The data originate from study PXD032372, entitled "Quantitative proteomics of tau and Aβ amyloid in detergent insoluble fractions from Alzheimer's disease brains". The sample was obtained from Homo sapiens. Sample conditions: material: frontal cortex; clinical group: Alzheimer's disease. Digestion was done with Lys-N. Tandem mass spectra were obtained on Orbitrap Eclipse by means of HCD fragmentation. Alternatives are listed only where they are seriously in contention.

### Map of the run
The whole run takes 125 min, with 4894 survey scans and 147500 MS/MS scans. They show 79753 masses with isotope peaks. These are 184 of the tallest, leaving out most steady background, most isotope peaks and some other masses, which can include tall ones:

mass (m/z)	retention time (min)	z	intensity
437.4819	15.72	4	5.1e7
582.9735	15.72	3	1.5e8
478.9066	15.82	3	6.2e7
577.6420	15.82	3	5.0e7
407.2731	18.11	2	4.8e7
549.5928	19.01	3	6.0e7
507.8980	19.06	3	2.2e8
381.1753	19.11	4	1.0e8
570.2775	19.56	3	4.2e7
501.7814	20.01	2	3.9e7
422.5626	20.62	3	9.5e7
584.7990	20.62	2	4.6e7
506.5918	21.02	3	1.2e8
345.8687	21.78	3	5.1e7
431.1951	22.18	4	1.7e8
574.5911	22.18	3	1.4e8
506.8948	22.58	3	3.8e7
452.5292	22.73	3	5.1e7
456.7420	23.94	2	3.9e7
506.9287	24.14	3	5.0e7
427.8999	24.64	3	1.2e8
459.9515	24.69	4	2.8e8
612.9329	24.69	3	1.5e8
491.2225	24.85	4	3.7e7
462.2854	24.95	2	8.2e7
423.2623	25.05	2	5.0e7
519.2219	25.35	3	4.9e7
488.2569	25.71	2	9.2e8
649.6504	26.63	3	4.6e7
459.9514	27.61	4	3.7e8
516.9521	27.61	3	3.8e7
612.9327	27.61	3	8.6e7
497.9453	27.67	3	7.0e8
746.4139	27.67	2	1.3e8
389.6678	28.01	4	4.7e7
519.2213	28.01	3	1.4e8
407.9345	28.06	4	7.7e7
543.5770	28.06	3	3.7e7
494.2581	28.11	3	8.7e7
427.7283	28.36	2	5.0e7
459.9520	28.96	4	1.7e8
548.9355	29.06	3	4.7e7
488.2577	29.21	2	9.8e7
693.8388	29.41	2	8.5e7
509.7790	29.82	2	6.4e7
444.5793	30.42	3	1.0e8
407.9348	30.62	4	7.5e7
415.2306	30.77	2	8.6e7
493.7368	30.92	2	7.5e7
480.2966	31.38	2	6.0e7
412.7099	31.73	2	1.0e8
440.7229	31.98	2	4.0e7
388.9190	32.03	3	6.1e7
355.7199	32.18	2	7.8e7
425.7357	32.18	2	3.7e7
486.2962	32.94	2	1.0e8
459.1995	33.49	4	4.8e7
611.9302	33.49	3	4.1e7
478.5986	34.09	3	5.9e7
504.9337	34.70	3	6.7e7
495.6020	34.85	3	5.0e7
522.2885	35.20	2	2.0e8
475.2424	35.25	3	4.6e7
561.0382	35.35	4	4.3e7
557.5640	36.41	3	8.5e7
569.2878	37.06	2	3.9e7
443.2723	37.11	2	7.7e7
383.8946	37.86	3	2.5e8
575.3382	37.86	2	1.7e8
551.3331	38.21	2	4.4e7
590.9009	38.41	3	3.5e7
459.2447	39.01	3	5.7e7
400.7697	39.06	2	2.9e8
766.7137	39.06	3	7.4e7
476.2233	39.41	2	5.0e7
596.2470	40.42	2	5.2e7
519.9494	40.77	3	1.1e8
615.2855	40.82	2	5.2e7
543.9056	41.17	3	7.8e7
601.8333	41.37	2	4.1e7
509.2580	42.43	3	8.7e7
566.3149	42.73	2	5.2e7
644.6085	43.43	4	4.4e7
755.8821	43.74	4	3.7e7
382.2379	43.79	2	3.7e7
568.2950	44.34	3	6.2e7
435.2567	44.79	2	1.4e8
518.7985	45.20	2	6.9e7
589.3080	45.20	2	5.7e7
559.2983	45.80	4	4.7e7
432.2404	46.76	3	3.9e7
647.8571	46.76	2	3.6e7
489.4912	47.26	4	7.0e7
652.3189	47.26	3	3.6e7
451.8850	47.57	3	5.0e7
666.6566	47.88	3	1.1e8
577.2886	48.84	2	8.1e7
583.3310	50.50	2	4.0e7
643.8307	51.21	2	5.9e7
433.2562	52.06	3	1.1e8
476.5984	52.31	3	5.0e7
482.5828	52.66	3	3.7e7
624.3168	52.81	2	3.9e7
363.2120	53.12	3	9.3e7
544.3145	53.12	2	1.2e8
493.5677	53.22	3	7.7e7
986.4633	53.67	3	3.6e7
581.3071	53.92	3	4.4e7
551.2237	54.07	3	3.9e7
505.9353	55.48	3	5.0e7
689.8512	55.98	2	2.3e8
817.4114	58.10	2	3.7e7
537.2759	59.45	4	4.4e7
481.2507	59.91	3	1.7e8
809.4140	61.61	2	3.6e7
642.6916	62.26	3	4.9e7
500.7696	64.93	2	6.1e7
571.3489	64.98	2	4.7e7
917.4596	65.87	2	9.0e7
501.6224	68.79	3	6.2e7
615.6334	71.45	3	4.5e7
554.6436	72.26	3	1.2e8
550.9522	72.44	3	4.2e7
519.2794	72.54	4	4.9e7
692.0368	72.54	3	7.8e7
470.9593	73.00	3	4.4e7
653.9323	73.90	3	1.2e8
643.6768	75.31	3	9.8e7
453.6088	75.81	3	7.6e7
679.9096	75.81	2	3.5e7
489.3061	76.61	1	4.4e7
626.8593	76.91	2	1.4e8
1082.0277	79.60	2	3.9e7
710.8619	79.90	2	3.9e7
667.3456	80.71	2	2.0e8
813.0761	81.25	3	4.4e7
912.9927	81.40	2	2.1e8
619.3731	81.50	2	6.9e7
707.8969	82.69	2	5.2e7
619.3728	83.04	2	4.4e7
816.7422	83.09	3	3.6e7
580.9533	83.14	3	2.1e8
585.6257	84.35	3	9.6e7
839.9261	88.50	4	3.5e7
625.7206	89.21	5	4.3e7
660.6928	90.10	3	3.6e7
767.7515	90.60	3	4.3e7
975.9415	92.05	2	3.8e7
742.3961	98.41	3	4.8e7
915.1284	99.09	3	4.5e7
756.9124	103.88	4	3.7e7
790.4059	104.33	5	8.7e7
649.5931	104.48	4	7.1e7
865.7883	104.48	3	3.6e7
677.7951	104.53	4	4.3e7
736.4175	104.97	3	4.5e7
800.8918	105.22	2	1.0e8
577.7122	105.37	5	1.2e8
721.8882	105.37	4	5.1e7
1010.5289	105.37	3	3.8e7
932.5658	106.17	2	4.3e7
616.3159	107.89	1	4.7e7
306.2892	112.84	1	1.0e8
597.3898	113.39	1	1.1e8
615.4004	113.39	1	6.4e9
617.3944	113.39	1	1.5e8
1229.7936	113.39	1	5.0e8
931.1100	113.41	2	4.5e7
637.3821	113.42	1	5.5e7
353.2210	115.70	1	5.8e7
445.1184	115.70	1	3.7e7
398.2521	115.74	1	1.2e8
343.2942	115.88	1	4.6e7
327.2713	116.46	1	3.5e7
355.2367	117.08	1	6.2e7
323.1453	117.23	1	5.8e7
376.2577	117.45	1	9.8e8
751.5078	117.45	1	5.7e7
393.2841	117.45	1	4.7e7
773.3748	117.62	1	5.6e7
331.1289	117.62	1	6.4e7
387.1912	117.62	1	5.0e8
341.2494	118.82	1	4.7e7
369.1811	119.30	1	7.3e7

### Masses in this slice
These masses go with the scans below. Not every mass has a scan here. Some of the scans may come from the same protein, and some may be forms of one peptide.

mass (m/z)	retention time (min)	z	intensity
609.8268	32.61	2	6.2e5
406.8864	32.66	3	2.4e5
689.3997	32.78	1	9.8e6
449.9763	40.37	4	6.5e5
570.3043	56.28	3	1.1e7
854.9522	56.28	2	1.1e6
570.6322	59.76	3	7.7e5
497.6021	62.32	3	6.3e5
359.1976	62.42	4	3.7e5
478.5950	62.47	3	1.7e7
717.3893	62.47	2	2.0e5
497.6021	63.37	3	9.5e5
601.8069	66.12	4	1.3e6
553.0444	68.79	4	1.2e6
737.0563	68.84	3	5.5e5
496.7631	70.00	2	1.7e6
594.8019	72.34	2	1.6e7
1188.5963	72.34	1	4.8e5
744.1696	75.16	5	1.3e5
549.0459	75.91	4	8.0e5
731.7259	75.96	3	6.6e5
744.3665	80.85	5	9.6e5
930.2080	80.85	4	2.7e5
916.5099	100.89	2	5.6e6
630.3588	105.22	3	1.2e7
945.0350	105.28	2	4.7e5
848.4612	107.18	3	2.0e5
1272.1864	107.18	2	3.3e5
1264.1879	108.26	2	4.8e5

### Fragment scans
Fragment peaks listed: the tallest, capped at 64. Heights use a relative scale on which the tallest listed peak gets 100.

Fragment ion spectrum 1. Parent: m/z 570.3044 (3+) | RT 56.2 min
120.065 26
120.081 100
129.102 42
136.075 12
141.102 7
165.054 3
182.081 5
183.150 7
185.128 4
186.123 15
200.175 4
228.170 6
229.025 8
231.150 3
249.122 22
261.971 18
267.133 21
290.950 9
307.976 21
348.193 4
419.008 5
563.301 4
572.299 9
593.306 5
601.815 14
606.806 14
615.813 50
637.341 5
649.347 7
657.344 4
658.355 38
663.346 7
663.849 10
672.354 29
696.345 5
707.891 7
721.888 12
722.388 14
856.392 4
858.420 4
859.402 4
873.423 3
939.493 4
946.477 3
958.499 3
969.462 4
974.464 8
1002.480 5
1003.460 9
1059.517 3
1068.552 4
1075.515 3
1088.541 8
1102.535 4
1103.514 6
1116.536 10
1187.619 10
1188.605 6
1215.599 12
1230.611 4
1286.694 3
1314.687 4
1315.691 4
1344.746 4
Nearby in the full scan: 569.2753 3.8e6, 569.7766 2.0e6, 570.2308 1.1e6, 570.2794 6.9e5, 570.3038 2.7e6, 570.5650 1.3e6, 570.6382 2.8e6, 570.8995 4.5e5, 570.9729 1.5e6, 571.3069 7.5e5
Ions assigned: 120.07 = y_1, 267.13 = y_2, 228.17 = b_2, 572.30 = b_10++, 1230.61 = b_11, 615.81 = b_11++, 672.35 = b_12++, 721.89 = b_13++, 249.12 = y_2-H2O, 348.19 = y_3-H2O, 1187.62 = y_11-H2O, 1188.61 = y_11-NH3, 606.81 = b_11-H2O++, 200.18 = a_2, 120.08 = imm. F, 722.39 = b_13++ M+1
Peptide: KVFEGNRPTNSIVFT
Estimated confidence: 90%
From: Glucose-6-phosphate isomerase (GPI, P06744)

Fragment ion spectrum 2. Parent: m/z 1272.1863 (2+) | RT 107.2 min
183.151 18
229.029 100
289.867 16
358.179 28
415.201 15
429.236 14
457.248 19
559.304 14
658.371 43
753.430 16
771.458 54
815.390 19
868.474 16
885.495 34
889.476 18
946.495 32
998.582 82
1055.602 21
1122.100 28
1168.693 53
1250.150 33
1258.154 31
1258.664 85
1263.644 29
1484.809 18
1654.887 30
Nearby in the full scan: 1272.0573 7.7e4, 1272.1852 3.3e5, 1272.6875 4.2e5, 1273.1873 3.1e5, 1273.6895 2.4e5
Ions assigned: 889.48 = y_8, 946.50 = y_9, 559.30 = b_5, 658.37 = b_6, 771.46 = b_7, 885.50 = b_8, 998.58 = b_9, 1055.60 = b_10, 1168.69 = b_11, 1484.81 = b_15, 1654.89 = b_17, 868.47 = b_8-NH3, 1263.64 = p-NH3++, 358.18 = int PLM(ox), 415.20 = int GPLM(ox), 457.25 = int PLM(ox)V
Peptide: KTITDVINIGIGGSDLGPLM(ox)VTEAL
Estimated confidence: 90%
From: Glucose-6-phosphate isomerase (GPI, P06744)

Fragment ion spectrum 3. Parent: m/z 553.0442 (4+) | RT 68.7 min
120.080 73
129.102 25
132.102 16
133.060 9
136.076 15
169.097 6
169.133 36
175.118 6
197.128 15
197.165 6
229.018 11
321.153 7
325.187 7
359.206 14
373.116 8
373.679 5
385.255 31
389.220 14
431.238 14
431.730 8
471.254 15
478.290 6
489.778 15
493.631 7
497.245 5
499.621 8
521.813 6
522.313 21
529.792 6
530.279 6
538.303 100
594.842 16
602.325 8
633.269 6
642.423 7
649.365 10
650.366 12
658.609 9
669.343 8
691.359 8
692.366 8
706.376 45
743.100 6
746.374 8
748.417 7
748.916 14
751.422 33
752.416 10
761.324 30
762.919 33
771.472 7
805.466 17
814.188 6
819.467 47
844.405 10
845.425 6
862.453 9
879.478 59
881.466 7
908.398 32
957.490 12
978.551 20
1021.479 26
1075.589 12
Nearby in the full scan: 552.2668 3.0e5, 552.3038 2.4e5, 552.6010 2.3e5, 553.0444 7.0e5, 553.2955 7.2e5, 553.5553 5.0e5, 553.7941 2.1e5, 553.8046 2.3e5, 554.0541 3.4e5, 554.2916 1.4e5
Ions assigned: 175.12 = y_1, 385.26 = y_3, 522.31 = y_4, 650.37 = y_5, 751.42 = y_6, 879.48 = y_7, 978.55 = y_8, 489.78 = y_8++, 1075.59 = y_9, 538.30 = y_9++, 359.21 = y_9+++, 594.84 = y_10++, 862.45 = y_14++, 389.22 = b_3, 761.32 = b_6, 908.40 = b_7, 1021.48 = b_8, 431.24 = y_7-H2O++, 431.73 = y_7-NH3++, 529.79 = y_9-NH3++, 844.41 = b_7-CH4SO, 957.49 = b_8-CH4SO, 169.13 = int PV-CO, 197.13 = int PV, 325.19 = int PVQ, 373.12 = int PC(cam)D, 633.27 = int PC(cam)DFL, 120.08 = imm. F
Peptide: KM(ox)IPC(cam)DFLIPVQTQHPIR
Estimated confidence: 99%
From: Glucose-6-phosphate isomerase (GPI, P06744)

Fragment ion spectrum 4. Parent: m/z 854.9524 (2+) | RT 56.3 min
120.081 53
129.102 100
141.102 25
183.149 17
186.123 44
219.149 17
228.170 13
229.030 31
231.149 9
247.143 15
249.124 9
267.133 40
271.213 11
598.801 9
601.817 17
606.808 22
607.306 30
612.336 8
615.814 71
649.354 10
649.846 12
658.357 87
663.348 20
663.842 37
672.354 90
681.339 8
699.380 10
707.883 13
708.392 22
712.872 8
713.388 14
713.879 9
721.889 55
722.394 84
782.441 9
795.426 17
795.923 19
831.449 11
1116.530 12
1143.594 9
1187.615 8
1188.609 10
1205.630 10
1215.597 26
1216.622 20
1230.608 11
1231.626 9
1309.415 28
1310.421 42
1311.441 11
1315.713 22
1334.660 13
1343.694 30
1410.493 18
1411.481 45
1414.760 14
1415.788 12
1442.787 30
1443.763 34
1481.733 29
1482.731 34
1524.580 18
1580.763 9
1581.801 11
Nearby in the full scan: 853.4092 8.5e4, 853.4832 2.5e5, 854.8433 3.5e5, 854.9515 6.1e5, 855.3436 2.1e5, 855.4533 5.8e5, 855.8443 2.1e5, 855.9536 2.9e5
Same neutral mass as scan 1, at another charge and at about the same time. Shared peaks include that scan's b_2, b_11, b_11++, b_12++, b_13++ and y_2.
Ions assigned: 267.13 = y_2, 1205.63 = y_11, 1334.66 = y_12, 1481.73 = y_13, 228.17 = b_2, 831.45 = b_7, 1143.59 = b_10, 1230.61 = b_11, 615.81 = b_11++, 1343.69 = b_12, 672.35 = b_12++, 1442.79 = b_13, 721.89 = b_13++, 795.43 = b_14++, 249.12 = y_2-H2O, 663.35 = y_6-NH3, 1187.62 = y_11-H2O, 1188.61 = y_11-NH3, 606.81 = b_11-H2O++, 607.31 = b_11-NH3++, 663.84 = b_12-NH3++, 712.87 = b_13-H2O++, 713.39 = b_13-NH3++, 1315.71 = a_12, 219.15 = int VF-CO, 247.14 = int VF, 612.34 = int PTNSIV, 120.08 = imm. F, 722.39 = b_13++ M+1, 795.92 = b_14++ M+1, 1482.73 = y_13 M+1
Peptide: KVFEGNRPTNSIVFT
Estimated confidence: 99%
From: Glucose-6-phosphate isomerase (GPI, P06744)

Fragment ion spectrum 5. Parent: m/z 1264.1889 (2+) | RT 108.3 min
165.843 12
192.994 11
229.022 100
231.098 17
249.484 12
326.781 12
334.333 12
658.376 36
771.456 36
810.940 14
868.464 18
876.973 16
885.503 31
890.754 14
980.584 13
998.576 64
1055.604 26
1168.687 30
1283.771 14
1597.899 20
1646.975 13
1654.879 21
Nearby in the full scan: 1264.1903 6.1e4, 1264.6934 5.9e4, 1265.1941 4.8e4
Compared with scan 2, this peptide measures about 15.99 Da lighter. The peaks in common include that scan's b_6, b_7, b_8, b_9, b_10, b_11 and b_17.
Ions assigned: 658.38 = b_6, 771.46 = b_7, 885.50 = b_8, 998.58 = b_9, 1055.60 = b_10, 1168.69 = b_11, 1597.90 = b_16, 1654.88 = b_17, 868.46 = b_8-NH3, 980.58 = b_9-H2O, 231.10 = int TE
Peptide: KTITDVINIGIGGSDLGPLMVTEAL
Estimated confidence: 90%
From: Glucose-6-phosphate isomerase (GPI, P06744)

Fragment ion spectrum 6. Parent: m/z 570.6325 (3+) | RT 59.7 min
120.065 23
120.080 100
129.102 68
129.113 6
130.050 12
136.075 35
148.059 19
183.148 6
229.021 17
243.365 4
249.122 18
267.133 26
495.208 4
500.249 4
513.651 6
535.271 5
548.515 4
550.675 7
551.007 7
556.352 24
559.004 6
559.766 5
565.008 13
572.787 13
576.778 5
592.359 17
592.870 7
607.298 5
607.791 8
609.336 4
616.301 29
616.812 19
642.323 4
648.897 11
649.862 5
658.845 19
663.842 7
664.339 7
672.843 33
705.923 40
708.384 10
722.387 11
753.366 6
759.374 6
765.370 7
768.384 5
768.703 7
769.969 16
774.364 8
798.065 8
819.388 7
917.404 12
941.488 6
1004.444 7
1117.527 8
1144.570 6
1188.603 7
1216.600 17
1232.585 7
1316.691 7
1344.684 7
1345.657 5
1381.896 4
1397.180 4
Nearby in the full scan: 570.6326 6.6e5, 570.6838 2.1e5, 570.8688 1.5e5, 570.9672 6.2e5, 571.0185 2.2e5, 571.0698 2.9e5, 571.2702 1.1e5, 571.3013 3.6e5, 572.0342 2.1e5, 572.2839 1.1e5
Ions assigned: 120.07 = y_1, 267.13 = y_2, 1144.57 = b_10, 572.79 = b_10++, 616.30 = b_11++, 1344.68 = b_12, 672.84 = b_12++, 722.39 = b_13++, 249.12 = y_2-H2O, 765.37 = y_7-NH3, 1188.60 = y_11-H2O, 607.30 = b_11-H2O++, 607.79 = b_11-NH3++, 663.84 = b_12-H2O++, 664.34 = b_12-NH3++, 1316.69 = a_12, 120.08 = imm. F, 129.11 = imm. R
Peptide: KVFEGNRPTN(deam)SIVFT
Estimated confidence: 45%
Competing matches: KVFEGN(deam)RPTNSIVFT 40%
These differ only in where the modification sits.
From: Glucose-6-phosphate isomerase (GPI, P06744)

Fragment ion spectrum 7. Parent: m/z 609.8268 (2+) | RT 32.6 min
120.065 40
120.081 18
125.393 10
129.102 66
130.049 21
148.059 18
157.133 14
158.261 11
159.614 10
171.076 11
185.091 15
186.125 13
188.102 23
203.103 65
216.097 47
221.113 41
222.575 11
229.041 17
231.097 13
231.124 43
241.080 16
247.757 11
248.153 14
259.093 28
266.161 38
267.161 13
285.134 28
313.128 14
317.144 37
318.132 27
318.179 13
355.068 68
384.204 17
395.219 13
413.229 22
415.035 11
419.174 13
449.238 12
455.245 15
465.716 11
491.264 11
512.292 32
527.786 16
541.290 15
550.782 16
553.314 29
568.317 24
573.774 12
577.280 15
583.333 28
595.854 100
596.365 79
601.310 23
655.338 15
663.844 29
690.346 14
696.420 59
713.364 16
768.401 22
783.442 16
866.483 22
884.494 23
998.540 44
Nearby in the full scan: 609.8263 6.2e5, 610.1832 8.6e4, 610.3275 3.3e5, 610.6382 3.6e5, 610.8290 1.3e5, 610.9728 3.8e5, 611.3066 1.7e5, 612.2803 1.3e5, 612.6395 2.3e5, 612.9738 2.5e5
Ions assigned: 120.07 = y_1, 221.11 = y_2, 266.16 = b_2, 413.23 = b_3, 512.29 = b_4, 583.33 = b_5, 696.42 = b_6, 783.44 = b_7, 884.49 = b_8, 998.54 = b_9, 203.10 = y_2-H2O, 317.14 = y_3-H2O, 318.13 = y_3-NH3, 419.17 = y_4-NH3, 248.15 = b_2-H2O, 395.22 = b_3-H2O, 866.48 = b_8-H2O, 491.26 = b_9-NH3++, 541.29 = b_10-H2O++, 601.31 = p-NH3++, 318.18 = int FVA, 384.20 = int HFV, 120.08 = imm. F
Peptide: KHFVALSTNTT
Estimated confidence: 99%
From: Glucose-6-phosphate isomerase (GPI, P06744)

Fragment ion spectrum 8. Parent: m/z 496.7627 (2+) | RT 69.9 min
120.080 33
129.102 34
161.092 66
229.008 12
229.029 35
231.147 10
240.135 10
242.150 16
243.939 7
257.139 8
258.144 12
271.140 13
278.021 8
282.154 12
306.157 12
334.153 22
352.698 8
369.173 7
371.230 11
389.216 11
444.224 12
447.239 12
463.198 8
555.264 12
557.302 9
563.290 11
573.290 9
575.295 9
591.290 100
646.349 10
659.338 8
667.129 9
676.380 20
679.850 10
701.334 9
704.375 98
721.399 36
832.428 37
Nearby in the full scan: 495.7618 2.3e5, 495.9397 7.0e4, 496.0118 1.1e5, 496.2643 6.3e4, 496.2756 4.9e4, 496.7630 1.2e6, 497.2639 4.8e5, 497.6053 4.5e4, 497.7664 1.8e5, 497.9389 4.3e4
Ions assigned: 161.09 = y_2, 258.14 = b_2, 444.22 = b_3, 591.29 = b_4, 704.38 = b_5, 352.70 = b_5++, 832.43 = b_6, 271.14 = y_3-H2O, 240.14 = b_2-H2O, 573.29 = b_4-H2O, 676.38 = a_5, 242.15 = int LQ, 306.16 = int WF-CO, 334.15 = int WF, 389.22 = int FLQ, 447.24 = int WFL, 463.20 = int EWF, 575.30 = int WFLQ, 120.08 = imm. F
Peptide: KEWFLQAA
Estimated confidence: 99%
From: Glucose-6-phosphate isomerase (GPI, P06744)

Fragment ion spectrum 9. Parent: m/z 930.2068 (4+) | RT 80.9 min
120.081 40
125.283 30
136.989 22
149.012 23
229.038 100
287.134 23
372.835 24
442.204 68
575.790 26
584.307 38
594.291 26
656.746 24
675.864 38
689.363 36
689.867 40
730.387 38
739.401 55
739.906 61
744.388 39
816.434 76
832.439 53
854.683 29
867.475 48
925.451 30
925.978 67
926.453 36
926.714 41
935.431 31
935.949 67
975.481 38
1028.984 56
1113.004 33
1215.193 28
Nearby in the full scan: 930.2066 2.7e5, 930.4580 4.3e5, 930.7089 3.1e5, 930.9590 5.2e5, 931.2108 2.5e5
Ions assigned: 442.20 = y_4, 744.39 = b_7, 689.87 = b_13++, 739.40 = b_14++, 832.44 = b_15++, 925.45 = b_17++, 287.13 = y_3-H2O, 926.45 = y_17-NH3++, 575.79 = b_11-H2O++, 730.39 = b_14-H2O++, 120.08 = imm. F, 739.91 = b_14++ M+1
Peptide: KSGTRVDHQ(deam)TGPIVWGEPGTNGQHAFYQLIHQGT
Estimated confidence: 30%
Competing matches: KSGTRVDHQTGPIVWGEPGTN(deam)GQHAFYQLIHQGT 10%
These differ only in where the modification sits.
From: Glucose-6-phosphate isomerase (GPI, P06744), if the peptide is right

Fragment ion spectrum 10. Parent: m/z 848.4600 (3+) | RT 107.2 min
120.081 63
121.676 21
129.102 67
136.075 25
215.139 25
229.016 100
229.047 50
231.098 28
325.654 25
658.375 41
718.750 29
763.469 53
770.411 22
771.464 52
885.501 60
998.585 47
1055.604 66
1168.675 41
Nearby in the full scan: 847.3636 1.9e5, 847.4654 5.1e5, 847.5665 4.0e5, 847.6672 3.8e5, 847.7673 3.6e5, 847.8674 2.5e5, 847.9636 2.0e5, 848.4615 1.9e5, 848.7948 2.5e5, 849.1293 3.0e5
The same neutral mass as scan 2, in a different charge state and at about the same time. The peaks in common include scan 2's b_6, b_7, b_8, b_9 and b_10.
Ions assigned: 658.38 = b_6, 771.46 = b_7, 885.50 = b_8, 998.59 = b_9, 1055.60 = b_10
Peptide: KTITDVINIGIGGSDLGPLM(ox)VTEAL
Estimated confidence: 90%
From: Glucose-6-phosphate isomerase (GPI, P06744)

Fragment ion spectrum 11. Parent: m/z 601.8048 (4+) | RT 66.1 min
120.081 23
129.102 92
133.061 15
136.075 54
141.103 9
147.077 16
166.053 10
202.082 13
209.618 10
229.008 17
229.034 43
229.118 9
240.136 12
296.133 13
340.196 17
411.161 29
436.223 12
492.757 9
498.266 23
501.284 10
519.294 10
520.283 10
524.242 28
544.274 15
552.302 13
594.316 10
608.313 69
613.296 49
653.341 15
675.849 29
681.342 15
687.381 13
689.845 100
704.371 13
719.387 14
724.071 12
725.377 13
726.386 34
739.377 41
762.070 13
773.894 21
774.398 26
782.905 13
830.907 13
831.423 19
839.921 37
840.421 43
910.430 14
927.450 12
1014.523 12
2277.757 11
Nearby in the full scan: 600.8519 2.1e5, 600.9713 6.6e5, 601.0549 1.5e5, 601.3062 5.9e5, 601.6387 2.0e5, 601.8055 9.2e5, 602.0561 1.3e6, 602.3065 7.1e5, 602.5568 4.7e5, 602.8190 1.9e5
Ions assigned: 340.20 = y_3, 498.27 = y_5, 613.30 = y_6, 726.39 = y_7, 840.42 = y_8, 927.45 = y_9, 544.27 = y_14+++, 608.31 = b_11++, 689.85 = b_12++, 739.38 = b_13++, 782.91 = b_14++, 839.92 = b_15++, 910.43 = y_9-NH3, 681.34 = b_12-NH3++, 773.89 = b_14-H2O++, 774.40 = b_14-NH3++, 830.91 = b_15-H2O++, 831.42 = b_15-NH3++, 202.08 = int SN, 229.12 = int ID, 296.13 = int GTH, 411.16 = int DGTH, 136.08 = imm. Y
Peptide: KPYSSGGPRVWYVSNIDGTHIA
Estimated confidence: 90%
From: Glucose-6-phosphate isomerase (GPI, P06744)

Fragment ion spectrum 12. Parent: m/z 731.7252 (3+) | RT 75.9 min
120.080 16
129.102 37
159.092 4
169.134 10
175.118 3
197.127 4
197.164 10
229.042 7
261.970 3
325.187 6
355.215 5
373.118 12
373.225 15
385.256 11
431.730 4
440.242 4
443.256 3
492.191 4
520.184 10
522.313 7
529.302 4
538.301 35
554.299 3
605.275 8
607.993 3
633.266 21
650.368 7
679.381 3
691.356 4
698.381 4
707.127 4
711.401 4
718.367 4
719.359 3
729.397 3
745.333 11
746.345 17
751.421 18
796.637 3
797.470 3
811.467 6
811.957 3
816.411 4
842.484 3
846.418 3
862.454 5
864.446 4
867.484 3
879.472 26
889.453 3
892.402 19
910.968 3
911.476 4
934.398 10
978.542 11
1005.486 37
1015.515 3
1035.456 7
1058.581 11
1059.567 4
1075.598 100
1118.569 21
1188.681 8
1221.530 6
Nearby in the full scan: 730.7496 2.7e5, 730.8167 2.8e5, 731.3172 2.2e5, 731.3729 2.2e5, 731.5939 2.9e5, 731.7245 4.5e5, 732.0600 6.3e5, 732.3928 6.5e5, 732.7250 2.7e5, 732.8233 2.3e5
Relative to scan 3, this peptide measures about 15.99 Da lighter. The peaks in common include scan 3's y_4, y_5, y_6, y_7, y_8, y_9, y_9++ and y_14++. Shifted by that mass: scan 3's b_3 to 373.23, b_6 to 745.33, b_7 to 892.40, b_8 to 1005.49.
Ions assigned: 175.12 = y_1, 385.26 = y_3, 522.31 = y_4, 650.37 = y_5, 751.42 = y_6, 879.47 = y_7, 440.24 = y_7++, 978.54 = y_8, 1075.60 = y_9, 538.30 = y_9++, 1188.68 = y_10, 862.45 = y_14++, 910.97 = y_15++, 373.23 = b_3, 745.33 = b_6, 892.40 = b_7, 1005.49 = b_8, 1118.57 = b_9, 431.73 = y_7-NH3++, 1058.58 = y_9-NH3, 529.30 = y_9-H2O++, 355.22 = b_3-H2O, 169.13 = int PV-CO, 197.13 = int PV, 325.19 = int PVQ, 373.12 = int PC(cam)D, 520.18 = int PC(cam)DF, 633.27 = int PC(cam)DFL, 120.08 = imm. F, 911.48 = y_15++ M+1
Peptide: KMIPC(cam)DFLIPVQTQHPIR
Estimated confidence: 99%
From: Glucose-6-phosphate isomerase (GPI, P06744)

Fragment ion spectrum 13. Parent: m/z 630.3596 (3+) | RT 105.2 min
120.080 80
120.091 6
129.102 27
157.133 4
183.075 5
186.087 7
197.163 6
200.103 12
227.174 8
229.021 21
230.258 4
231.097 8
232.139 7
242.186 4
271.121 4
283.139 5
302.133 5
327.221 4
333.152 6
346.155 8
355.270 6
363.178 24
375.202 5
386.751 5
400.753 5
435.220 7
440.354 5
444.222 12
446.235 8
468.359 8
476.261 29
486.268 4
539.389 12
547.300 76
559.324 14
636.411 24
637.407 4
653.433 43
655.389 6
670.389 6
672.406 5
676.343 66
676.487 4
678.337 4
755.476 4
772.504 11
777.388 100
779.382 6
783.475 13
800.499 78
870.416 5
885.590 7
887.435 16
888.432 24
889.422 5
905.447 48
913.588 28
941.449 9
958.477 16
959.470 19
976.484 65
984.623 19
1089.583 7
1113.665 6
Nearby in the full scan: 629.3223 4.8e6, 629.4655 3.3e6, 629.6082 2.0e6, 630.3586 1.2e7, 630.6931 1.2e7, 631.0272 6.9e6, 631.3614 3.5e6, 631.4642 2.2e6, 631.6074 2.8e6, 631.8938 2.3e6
Ions assigned: 232.14 = y_2, 363.18 = y_3, 476.26 = y_4, 547.30 = y_5, 676.34 = y_6, 777.39 = y_7, 905.45 = y_8, 976.48 = y_9, 1089.58 = y_10, 242.19 = b_2, 355.27 = b_3, 468.36 = b_4, 539.39 = b_5, 653.43 = b_6, 327.22 = b_6++, 800.50 = b_7, 400.75 = b_7++, 913.59 = b_8, 984.62 = b_9, 346.16 = y_3-NH3, 887.44 = y_8-H2O, 888.43 = y_8-NH3, 444.22 = y_8-H2O++, 958.48 = y_9-H2O, 959.47 = y_9-NH3, 636.41 = b_6-NH3, 783.48 = b_7-NH3, 440.35 = a_4, 772.50 = a_7, 885.59 = a_8, 186.09 = int AN, 200.10 = int AQ, 227.17 = int IL, 231.10 = int TE, 302.13 = int TEA, 333.15 = int ANF, 375.20 = int NFL, 446.24 = int LANF, 120.08 = imm. F
Peptide: KILLANFLAQTEALMRG
Estimated confidence: 99%
From: Glucose-6-phosphate isomerase (GPI, P06744)

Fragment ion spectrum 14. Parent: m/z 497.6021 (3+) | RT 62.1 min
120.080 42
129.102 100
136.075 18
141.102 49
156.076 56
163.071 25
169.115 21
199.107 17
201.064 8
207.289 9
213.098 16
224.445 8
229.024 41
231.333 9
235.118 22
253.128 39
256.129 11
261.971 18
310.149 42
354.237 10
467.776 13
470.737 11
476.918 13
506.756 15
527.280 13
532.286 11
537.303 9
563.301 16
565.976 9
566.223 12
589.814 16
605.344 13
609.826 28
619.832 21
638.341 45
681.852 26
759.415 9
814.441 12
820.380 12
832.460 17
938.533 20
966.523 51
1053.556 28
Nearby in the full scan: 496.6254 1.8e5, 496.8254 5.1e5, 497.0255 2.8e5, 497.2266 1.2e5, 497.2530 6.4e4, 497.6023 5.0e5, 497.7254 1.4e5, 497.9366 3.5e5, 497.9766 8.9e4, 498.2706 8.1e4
Ions assigned: 156.08 = y_1, 253.13 = y_2, 467.78 = y_7++, 589.81 = y_9++, 638.34 = y_10++, 681.85 = y_11++, 506.76 = b_8++, 563.30 = b_9++, 619.83 = b_10++, 235.12 = y_2-H2O, 199.11 = b_2-NH3
Peptide: KSPEDLE(cam)RLLPH
Estimated confidence: 65%
From: Glucose-6-phosphate isomerase (GPI, P06744), if the peptide is right

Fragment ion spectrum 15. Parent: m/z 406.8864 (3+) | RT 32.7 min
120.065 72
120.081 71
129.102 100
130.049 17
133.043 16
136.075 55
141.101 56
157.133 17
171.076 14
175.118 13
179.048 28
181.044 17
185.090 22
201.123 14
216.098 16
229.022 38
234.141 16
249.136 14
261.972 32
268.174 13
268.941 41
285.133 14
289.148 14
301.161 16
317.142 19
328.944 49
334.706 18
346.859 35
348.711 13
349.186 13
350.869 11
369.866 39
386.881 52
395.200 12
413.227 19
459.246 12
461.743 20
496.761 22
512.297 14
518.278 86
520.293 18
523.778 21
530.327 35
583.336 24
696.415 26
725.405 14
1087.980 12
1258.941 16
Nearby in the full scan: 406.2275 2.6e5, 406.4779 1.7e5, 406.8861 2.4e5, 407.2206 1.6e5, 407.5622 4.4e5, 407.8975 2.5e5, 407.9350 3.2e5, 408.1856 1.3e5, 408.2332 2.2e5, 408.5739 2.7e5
Same neutral mass as scan 7, at another charge and at about the same time. Shared peaks include scan 7's b_3, b_4, b_5, b_6 and y_1.
Ions assigned: 120.07 = y_1, 413.23 = b_3, 512.30 = b_4, 583.34 = b_5, 696.42 = b_6, 348.71 = b_6++, 317.14 = y_3-H2O, 249.14 = b_2-NH3, 120.08 = imm. F
Peptide: KHFVALSTNTT
Estimated confidence: 99%
From: Glucose-6-phosphate isomerase (GPI, P06744)

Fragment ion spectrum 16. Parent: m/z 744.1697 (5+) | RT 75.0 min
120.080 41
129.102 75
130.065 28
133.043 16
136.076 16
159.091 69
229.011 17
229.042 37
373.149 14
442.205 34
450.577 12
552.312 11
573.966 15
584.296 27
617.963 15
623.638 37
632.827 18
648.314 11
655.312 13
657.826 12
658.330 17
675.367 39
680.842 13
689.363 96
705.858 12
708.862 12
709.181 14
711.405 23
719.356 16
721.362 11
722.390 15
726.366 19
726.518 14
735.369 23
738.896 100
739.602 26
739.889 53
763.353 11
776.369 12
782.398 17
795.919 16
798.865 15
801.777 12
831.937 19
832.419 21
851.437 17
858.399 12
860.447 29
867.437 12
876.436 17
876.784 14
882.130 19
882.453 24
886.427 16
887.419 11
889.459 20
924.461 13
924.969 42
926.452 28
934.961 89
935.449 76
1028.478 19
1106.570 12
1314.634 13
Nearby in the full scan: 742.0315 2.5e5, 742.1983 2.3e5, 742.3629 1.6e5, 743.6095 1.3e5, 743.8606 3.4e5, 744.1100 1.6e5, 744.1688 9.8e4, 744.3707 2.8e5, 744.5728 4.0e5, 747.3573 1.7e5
Ions assigned: 442.21 = y_4, 1106.57 = y_9, 657.83 = y_11++, 886.43 = y_16++, 934.96 = y_17++, 623.64 = y_17+++, 584.30 = b_11++, 632.83 = b_12++, 689.36 = b_13++, 738.90 = b_14++, 831.94 = b_15++, 860.45 = b_16++, 573.97 = b_16+++, 924.97 = b_17++, 926.45 = y_17-NH3++, 680.84 = b_13-NH3++, 851.44 = b_16-H2O++, 373.15 = int WGE, 120.08 = imm. F, 136.08 = imm. Y, 159.09 = imm. W, 658.33 = y_11++ M+1
Peptide: KSGTRVDHQTGPIVWGEPGTNGQHAFYQLIHQGT
Estimated confidence: 90%
From: Glucose-6-phosphate isomerase (GPI, P06744)

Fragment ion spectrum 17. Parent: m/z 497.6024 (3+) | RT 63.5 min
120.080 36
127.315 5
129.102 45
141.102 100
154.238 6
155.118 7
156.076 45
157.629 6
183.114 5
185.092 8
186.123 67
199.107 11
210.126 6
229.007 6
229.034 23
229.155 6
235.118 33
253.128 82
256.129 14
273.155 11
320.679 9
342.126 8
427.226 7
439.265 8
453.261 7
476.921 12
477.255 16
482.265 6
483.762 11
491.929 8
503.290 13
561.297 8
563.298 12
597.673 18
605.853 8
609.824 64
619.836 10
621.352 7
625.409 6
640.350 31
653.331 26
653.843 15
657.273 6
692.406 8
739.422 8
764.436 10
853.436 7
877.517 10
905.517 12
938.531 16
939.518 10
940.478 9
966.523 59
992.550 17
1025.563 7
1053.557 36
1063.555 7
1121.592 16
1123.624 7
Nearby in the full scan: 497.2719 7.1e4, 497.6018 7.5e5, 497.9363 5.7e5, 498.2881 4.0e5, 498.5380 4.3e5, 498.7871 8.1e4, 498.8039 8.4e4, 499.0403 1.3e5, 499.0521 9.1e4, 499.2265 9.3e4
Ions assigned: 156.08 = y_1, 253.13 = y_2, 764.44 = y_6, 877.52 = y_7, 439.27 = y_7++, 992.55 = y_8, 1121.59 = y_9, 561.30 = y_9++, 609.82 = y_10++, 186.12 = b_2, 273.16 = b_3, 563.30 = b_10++, 619.84 = b_11++, 235.12 = y_2-H2O, 256.13 = b_3-NH3, 491.93 = p-NH3+++, 342.13 = int PED
Peptide: GKSPEDLERLLPH
Estimated confidence: 85%

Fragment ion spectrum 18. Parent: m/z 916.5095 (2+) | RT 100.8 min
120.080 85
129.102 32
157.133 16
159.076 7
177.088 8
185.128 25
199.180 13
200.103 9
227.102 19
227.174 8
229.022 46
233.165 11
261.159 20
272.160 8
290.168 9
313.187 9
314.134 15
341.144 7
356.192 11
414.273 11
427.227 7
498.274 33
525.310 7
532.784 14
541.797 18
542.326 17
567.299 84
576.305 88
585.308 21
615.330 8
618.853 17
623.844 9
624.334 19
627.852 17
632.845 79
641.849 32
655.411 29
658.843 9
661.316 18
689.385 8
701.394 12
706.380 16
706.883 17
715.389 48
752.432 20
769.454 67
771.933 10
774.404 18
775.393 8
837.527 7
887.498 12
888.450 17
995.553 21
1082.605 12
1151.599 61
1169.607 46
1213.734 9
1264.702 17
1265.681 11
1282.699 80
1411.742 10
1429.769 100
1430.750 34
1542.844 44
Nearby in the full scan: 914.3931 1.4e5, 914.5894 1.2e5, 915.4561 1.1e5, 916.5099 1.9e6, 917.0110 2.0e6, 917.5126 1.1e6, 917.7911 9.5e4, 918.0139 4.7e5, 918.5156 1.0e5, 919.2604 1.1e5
Ions assigned: 177.09 = y_2, 290.17 = y_3, 414.27 = b_4, 542.33 = b_5, 655.41 = b_6, 769.45 = b_7, 995.55 = b_9, 498.27 = b_9++, 1082.61 = b_10, 541.80 = b_10++, 1169.61 = b_11, 585.31 = b_11++, 1282.70 = b_12, 641.85 = b_12++, 1429.77 = b_13, 715.39 = b_13++, 1542.84 = b_14, 771.93 = b_14++, 159.08 = y_2-H2O, 272.16 = y_3-H2O, 525.31 = b_5-NH3, 752.43 = b_7-NH3, 532.78 = b_10-H2O++, 1151.60 = b_11-H2O, 576.31 = b_11-H2O++, 1264.70 = b_12-H2O, 1265.68 = b_12-NH3, 632.85 = b_12-H2O++, 1411.74 = b_13-H2O, 706.38 = b_13-H2O++, 706.88 = b_13-NH3++, 157.13 = int LA-CO, 185.13 = int LA, 199.18 = int II-CO, 200.10 = int AQ, 227.10 = int PE, 227.17 = int II, 233.17 = int LF-CO, 261.16 = int LF, 313.19 = int LAQ, 314.13 = int PES, 341.14 = int NPE, 356.19 = int QLN, 427.23 = int AQLN, 661.32 = int PESSLF, 120.08 = imm. F
Peptide: KTLAQLNPESSLFIIAS
Estimated confidence: 99%
From: Glucose-6-phosphate isomerase (GPI, P06744)

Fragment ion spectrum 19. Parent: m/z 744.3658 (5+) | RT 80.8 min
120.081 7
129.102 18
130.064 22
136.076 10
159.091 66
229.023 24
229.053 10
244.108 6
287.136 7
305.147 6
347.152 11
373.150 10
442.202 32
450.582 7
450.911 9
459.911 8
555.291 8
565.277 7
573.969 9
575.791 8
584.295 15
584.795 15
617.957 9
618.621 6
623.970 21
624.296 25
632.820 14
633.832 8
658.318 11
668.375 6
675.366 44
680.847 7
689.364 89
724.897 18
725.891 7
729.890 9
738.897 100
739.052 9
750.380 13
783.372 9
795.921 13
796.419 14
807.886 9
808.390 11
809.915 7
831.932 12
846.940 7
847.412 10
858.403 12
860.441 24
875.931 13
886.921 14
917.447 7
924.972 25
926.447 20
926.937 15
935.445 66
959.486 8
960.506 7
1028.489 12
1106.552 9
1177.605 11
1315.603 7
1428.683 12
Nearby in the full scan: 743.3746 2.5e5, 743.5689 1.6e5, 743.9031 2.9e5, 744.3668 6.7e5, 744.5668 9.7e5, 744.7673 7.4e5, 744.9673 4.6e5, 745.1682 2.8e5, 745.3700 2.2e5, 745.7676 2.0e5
Compared with scan 16, this peptide measures about 0.98 Da heavier. Shared peaks include scan 16's b_13++, b_14++, b_15++, b_16++, b_16+++, b_17++, y_4 and y_9. Shifted by that mass, divided by the ion's charge: scan 16's y_16++ to 886.92, y_17++ to 935.45, y_17+++ to 623.97.
Ions assigned: 305.15 = y_3, 442.20 = y_4, 555.29 = y_5, 668.38 = y_6, 796.42 = y_7, 959.49 = y_8, 1106.55 = y_9, 1177.61 = y_10, 750.38 = y_13++, 807.89 = y_14++, 858.40 = y_15++, 886.92 = y_16++, 935.45 = y_17++, 623.97 = y_17+++, 1028.49 = y_19++, 584.30 = b_11++, 632.82 = b_12++, 689.36 = b_13++, 459.91 = b_13+++, 738.90 = b_14++, 831.93 = b_15++, 860.44 = b_16++, 573.97 = b_16+++, 924.97 = b_17++, 287.14 = y_3-H2O, 926.45 = y_17-H2O++, 926.94 = y_17-NH3++, 575.79 = b_11-NH3++, 680.85 = b_13-NH3++, 729.89 = b_14-H2O++, 244.11 = int WG, 373.15 = int WGE, 120.08 = imm. F, 136.08 = imm. Y, 159.09 = imm. W, 584.80 = b_11++ M+1, 808.39 = y_14++ M+1
Peptide: KSGTRVDHQTGPIVWGEPGTN(deam)GQHAFYQLIHQGT
Estimated confidence: 95%
From: Glucose-6-phosphate isomerase (GPI, P06744)

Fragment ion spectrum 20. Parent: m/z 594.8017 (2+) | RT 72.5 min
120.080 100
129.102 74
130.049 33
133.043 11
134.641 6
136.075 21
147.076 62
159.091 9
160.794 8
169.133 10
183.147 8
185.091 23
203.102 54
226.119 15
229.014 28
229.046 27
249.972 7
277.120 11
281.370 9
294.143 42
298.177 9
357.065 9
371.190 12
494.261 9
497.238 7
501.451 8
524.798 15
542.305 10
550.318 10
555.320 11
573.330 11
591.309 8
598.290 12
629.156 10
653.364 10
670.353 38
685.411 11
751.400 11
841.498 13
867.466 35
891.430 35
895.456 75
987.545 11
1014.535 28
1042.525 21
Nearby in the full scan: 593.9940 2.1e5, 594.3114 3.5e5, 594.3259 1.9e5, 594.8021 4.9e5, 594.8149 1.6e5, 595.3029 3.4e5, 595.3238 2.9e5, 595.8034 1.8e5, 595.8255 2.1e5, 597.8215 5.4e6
Ions assigned: 147.08 = y_1, 294.14 = y_2, 891.43 = y_7, 185.09 = b_2, 298.18 = b_3, 555.32 = b_5, 670.35 = b_6, 895.46 = b_8, 1042.53 = b_9, 130.05 = y_1-NH3, 277.12 = y_2-NH3, 867.47 = a_8, 1014.54 = a_9, 226.12 = int PQ, 120.08 = imm. F
Peptide: (ac)-AALTRDPQFQ
Estimated confidence: 99%
From: Glucose-6-phosphate isomerase (GPI, P06744)

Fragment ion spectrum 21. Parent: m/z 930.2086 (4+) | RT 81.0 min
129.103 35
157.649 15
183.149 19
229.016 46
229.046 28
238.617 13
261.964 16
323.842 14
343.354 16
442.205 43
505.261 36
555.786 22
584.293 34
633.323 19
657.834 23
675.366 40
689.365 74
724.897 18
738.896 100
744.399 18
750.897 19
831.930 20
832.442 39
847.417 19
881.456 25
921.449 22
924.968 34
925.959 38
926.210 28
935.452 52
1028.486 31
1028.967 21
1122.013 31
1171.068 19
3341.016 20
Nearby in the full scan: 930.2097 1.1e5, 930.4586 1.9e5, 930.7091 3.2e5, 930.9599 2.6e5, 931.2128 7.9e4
The same neutral mass as scan 19, at another charge and at about the same time. Shared peaks include scan 19's b_11++, b_13++, b_14++, b_15++, b_17++, y_4, y_17++ and y_19++.
Ions assigned: 442.21 = y_4, 657.83 = y_11++, 935.45 = y_17++, 1028.49 = y_19++, 1171.07 = y_21++, 744.40 = b_7, 881.46 = b_8, 505.26 = b_9++, 555.79 = b_10++, 584.29 = b_11++, 689.37 = b_13++, 738.90 = b_14++, 831.93 = b_15++, 924.97 = b_17++, 925.96 = p-NH3++++, 926.21 = p-NH3++++ M+1
Peptide: KSGTRVDHQTGPIVWGEPGTN(deam)GQHAFYQLIHQGT
Estimated confidence: 75%
From: Glucose-6-phosphate isomerase (GPI, P06744), if the peptide is right

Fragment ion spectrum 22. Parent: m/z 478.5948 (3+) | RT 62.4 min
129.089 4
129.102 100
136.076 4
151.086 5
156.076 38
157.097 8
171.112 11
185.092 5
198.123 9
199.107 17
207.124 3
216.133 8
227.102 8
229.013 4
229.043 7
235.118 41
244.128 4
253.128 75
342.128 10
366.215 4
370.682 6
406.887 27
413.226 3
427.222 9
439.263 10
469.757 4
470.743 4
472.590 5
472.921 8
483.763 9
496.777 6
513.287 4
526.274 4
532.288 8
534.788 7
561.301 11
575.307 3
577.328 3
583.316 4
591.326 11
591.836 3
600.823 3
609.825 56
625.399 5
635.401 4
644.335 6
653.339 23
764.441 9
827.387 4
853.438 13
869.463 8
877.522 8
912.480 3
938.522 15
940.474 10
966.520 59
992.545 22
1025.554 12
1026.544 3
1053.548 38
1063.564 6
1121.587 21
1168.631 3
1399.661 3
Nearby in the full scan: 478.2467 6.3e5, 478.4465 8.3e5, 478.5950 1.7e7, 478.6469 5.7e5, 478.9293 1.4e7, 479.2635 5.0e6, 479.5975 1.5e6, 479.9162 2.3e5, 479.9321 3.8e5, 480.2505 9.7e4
Compared with scan 17, this peptide measures about 57.02 Da lighter. Shared peaks include scan 17's y_2, y_6, y_7, y_7++, y_8, y_9, y_9++ and y_10++. Moved by the same mass, divided by the ion's charge: scan 17's b_3 to 216.13 (b_2 here), b_10++ to 534.79 (b_9++ here), b_11++ to 591.33 (b_10++ here).
Ions assigned: 156.08 = y_1, 253.13 = y_2, 366.22 = y_3, 635.40 = y_5, 764.44 = y_6, 877.52 = y_7, 439.26 = y_7++, 992.55 = y_8, 496.78 = y_8++, 1121.59 = y_9, 561.30 = y_9++, 609.83 = y_10++, 406.89 = y_10+++, 653.34 = y_11++, 216.13 = b_2, 157.10 = b_3++, 534.79 = b_9++, 591.33 = b_10++, 235.12 = y_2-H2O, 600.82 = y_10-H2O++, 644.34 = y_11-H2O++, 198.12 = b_2-H2O, 199.11 = b_2-NH3, 526.27 = b_9-NH3++, 472.59 = p-H2O+++, 472.92 = p-NH3+++, 185.09 = int SP, 227.10 = int PE, 342.13 = int PED
Peptide: KSPEDLERLLPH
Estimated confidence: 99%
From: Glucose-6-phosphate isomerase (GPI, P06744)

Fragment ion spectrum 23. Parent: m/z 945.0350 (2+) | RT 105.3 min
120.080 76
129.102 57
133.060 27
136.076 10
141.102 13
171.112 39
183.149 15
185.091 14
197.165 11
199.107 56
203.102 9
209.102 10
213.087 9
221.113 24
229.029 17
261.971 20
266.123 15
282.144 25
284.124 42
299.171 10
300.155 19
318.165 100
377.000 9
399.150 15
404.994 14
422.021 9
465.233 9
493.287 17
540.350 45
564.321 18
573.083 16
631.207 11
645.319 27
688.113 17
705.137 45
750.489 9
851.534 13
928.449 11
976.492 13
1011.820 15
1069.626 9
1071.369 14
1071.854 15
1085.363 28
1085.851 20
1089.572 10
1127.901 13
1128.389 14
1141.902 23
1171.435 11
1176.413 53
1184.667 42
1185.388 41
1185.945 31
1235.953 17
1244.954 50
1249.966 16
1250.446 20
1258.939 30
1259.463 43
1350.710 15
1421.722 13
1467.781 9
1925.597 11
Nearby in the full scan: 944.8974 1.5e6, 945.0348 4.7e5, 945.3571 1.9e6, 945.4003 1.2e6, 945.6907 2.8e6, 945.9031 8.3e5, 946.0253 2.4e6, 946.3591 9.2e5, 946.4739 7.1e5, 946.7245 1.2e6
Ions assigned: 976.49 = y_9, 1089.57 = y_10, 1350.71 = y_12, 1421.72 = y_13, 120.08 = imm. F
Peptide: KILLANFLAQTEALMRG
Estimated confidence: 90%
From: Glucose-6-phosphate isomerase (GPI, P06744)

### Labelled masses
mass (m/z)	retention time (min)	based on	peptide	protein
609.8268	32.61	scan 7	KHFVALSTNTT	GPI
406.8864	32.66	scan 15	KHFVALSTNTT	GPI
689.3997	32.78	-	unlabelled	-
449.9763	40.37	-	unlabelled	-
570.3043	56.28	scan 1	KVFEGNRPTNSIVFT	GPI
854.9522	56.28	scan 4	KVFEGNRPTNSIVFT	GPI
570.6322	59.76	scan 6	KVFEGNRPTN(deam)SIVFT (site uncertain)	GPI
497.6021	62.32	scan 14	KSPEDLE(cam)RLLPH (uncertain)	GPI, if the peptide is right
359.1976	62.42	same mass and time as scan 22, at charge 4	KSPEDLERLLPH	GPI
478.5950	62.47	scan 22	KSPEDLERLLPH	GPI
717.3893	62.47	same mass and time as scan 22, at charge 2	KSPEDLERLLPH	GPI
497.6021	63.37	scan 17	GKSPEDLERLLPH	-
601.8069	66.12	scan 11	KPYSSGGPRVWYVSNIDGTHIA	GPI
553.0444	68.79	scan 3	KM(ox)IPC(cam)DFLIPVQTQHPIR	GPI
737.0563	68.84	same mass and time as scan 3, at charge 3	KM(ox)IPC(cam)DFLIPVQTQHPIR	GPI
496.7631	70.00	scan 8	KEWFLQAA	GPI
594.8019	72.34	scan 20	(ac)-AALTRDPQFQ	GPI
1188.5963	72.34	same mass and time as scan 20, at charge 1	(ac)-AALTRDPQFQ	GPI
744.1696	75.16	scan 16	KSGTRVDHQTGPIVWGEPGTNGQHAFYQLIHQGT	GPI
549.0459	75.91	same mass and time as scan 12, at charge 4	KMIPC(cam)DFLIPVQTQHPIR	GPI
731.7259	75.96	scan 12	KMIPC(cam)DFLIPVQTQHPIR	GPI
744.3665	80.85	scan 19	KSGTRVDHQTGPIVWGEPGTN(deam)GQHAFYQLIHQGT	GPI
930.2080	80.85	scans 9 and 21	KSGTRVDHQTGPIVWGEPGTN(deam)GQHAFYQLIHQGT (uncertain)	GPI, if the peptide is right
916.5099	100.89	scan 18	KTLAQLNPESSLFIIAS	GPI
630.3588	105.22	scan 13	KILLANFLAQTEALMRG	GPI
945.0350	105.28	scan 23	KILLANFLAQTEALMRG	GPI
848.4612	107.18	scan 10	KTITDVINIGIGGSDLGPLM(ox)VTEAL	GPI
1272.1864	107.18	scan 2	KTITDVINIGIGGSDLGPLM(ox)VTEAL	GPI
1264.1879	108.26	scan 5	KTITDVINIGIGGSDLGPLMVTEAL	GPI

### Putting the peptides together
- Scans 1, 2, 3, 4, 5, 6, 7, 8, 10, 11, 12, 13, 15, 16, 18, 19, 20, 22 and 23: 11 peptides of Glucose-6-phosphate isomerase (GPI, P06744). These scans cover residues 2-11, 147-210, 226-233, 241-251, 366-417, 423-439 and 454-480 of its 558 residues. Scans 9, 14 and 21 may belong here too.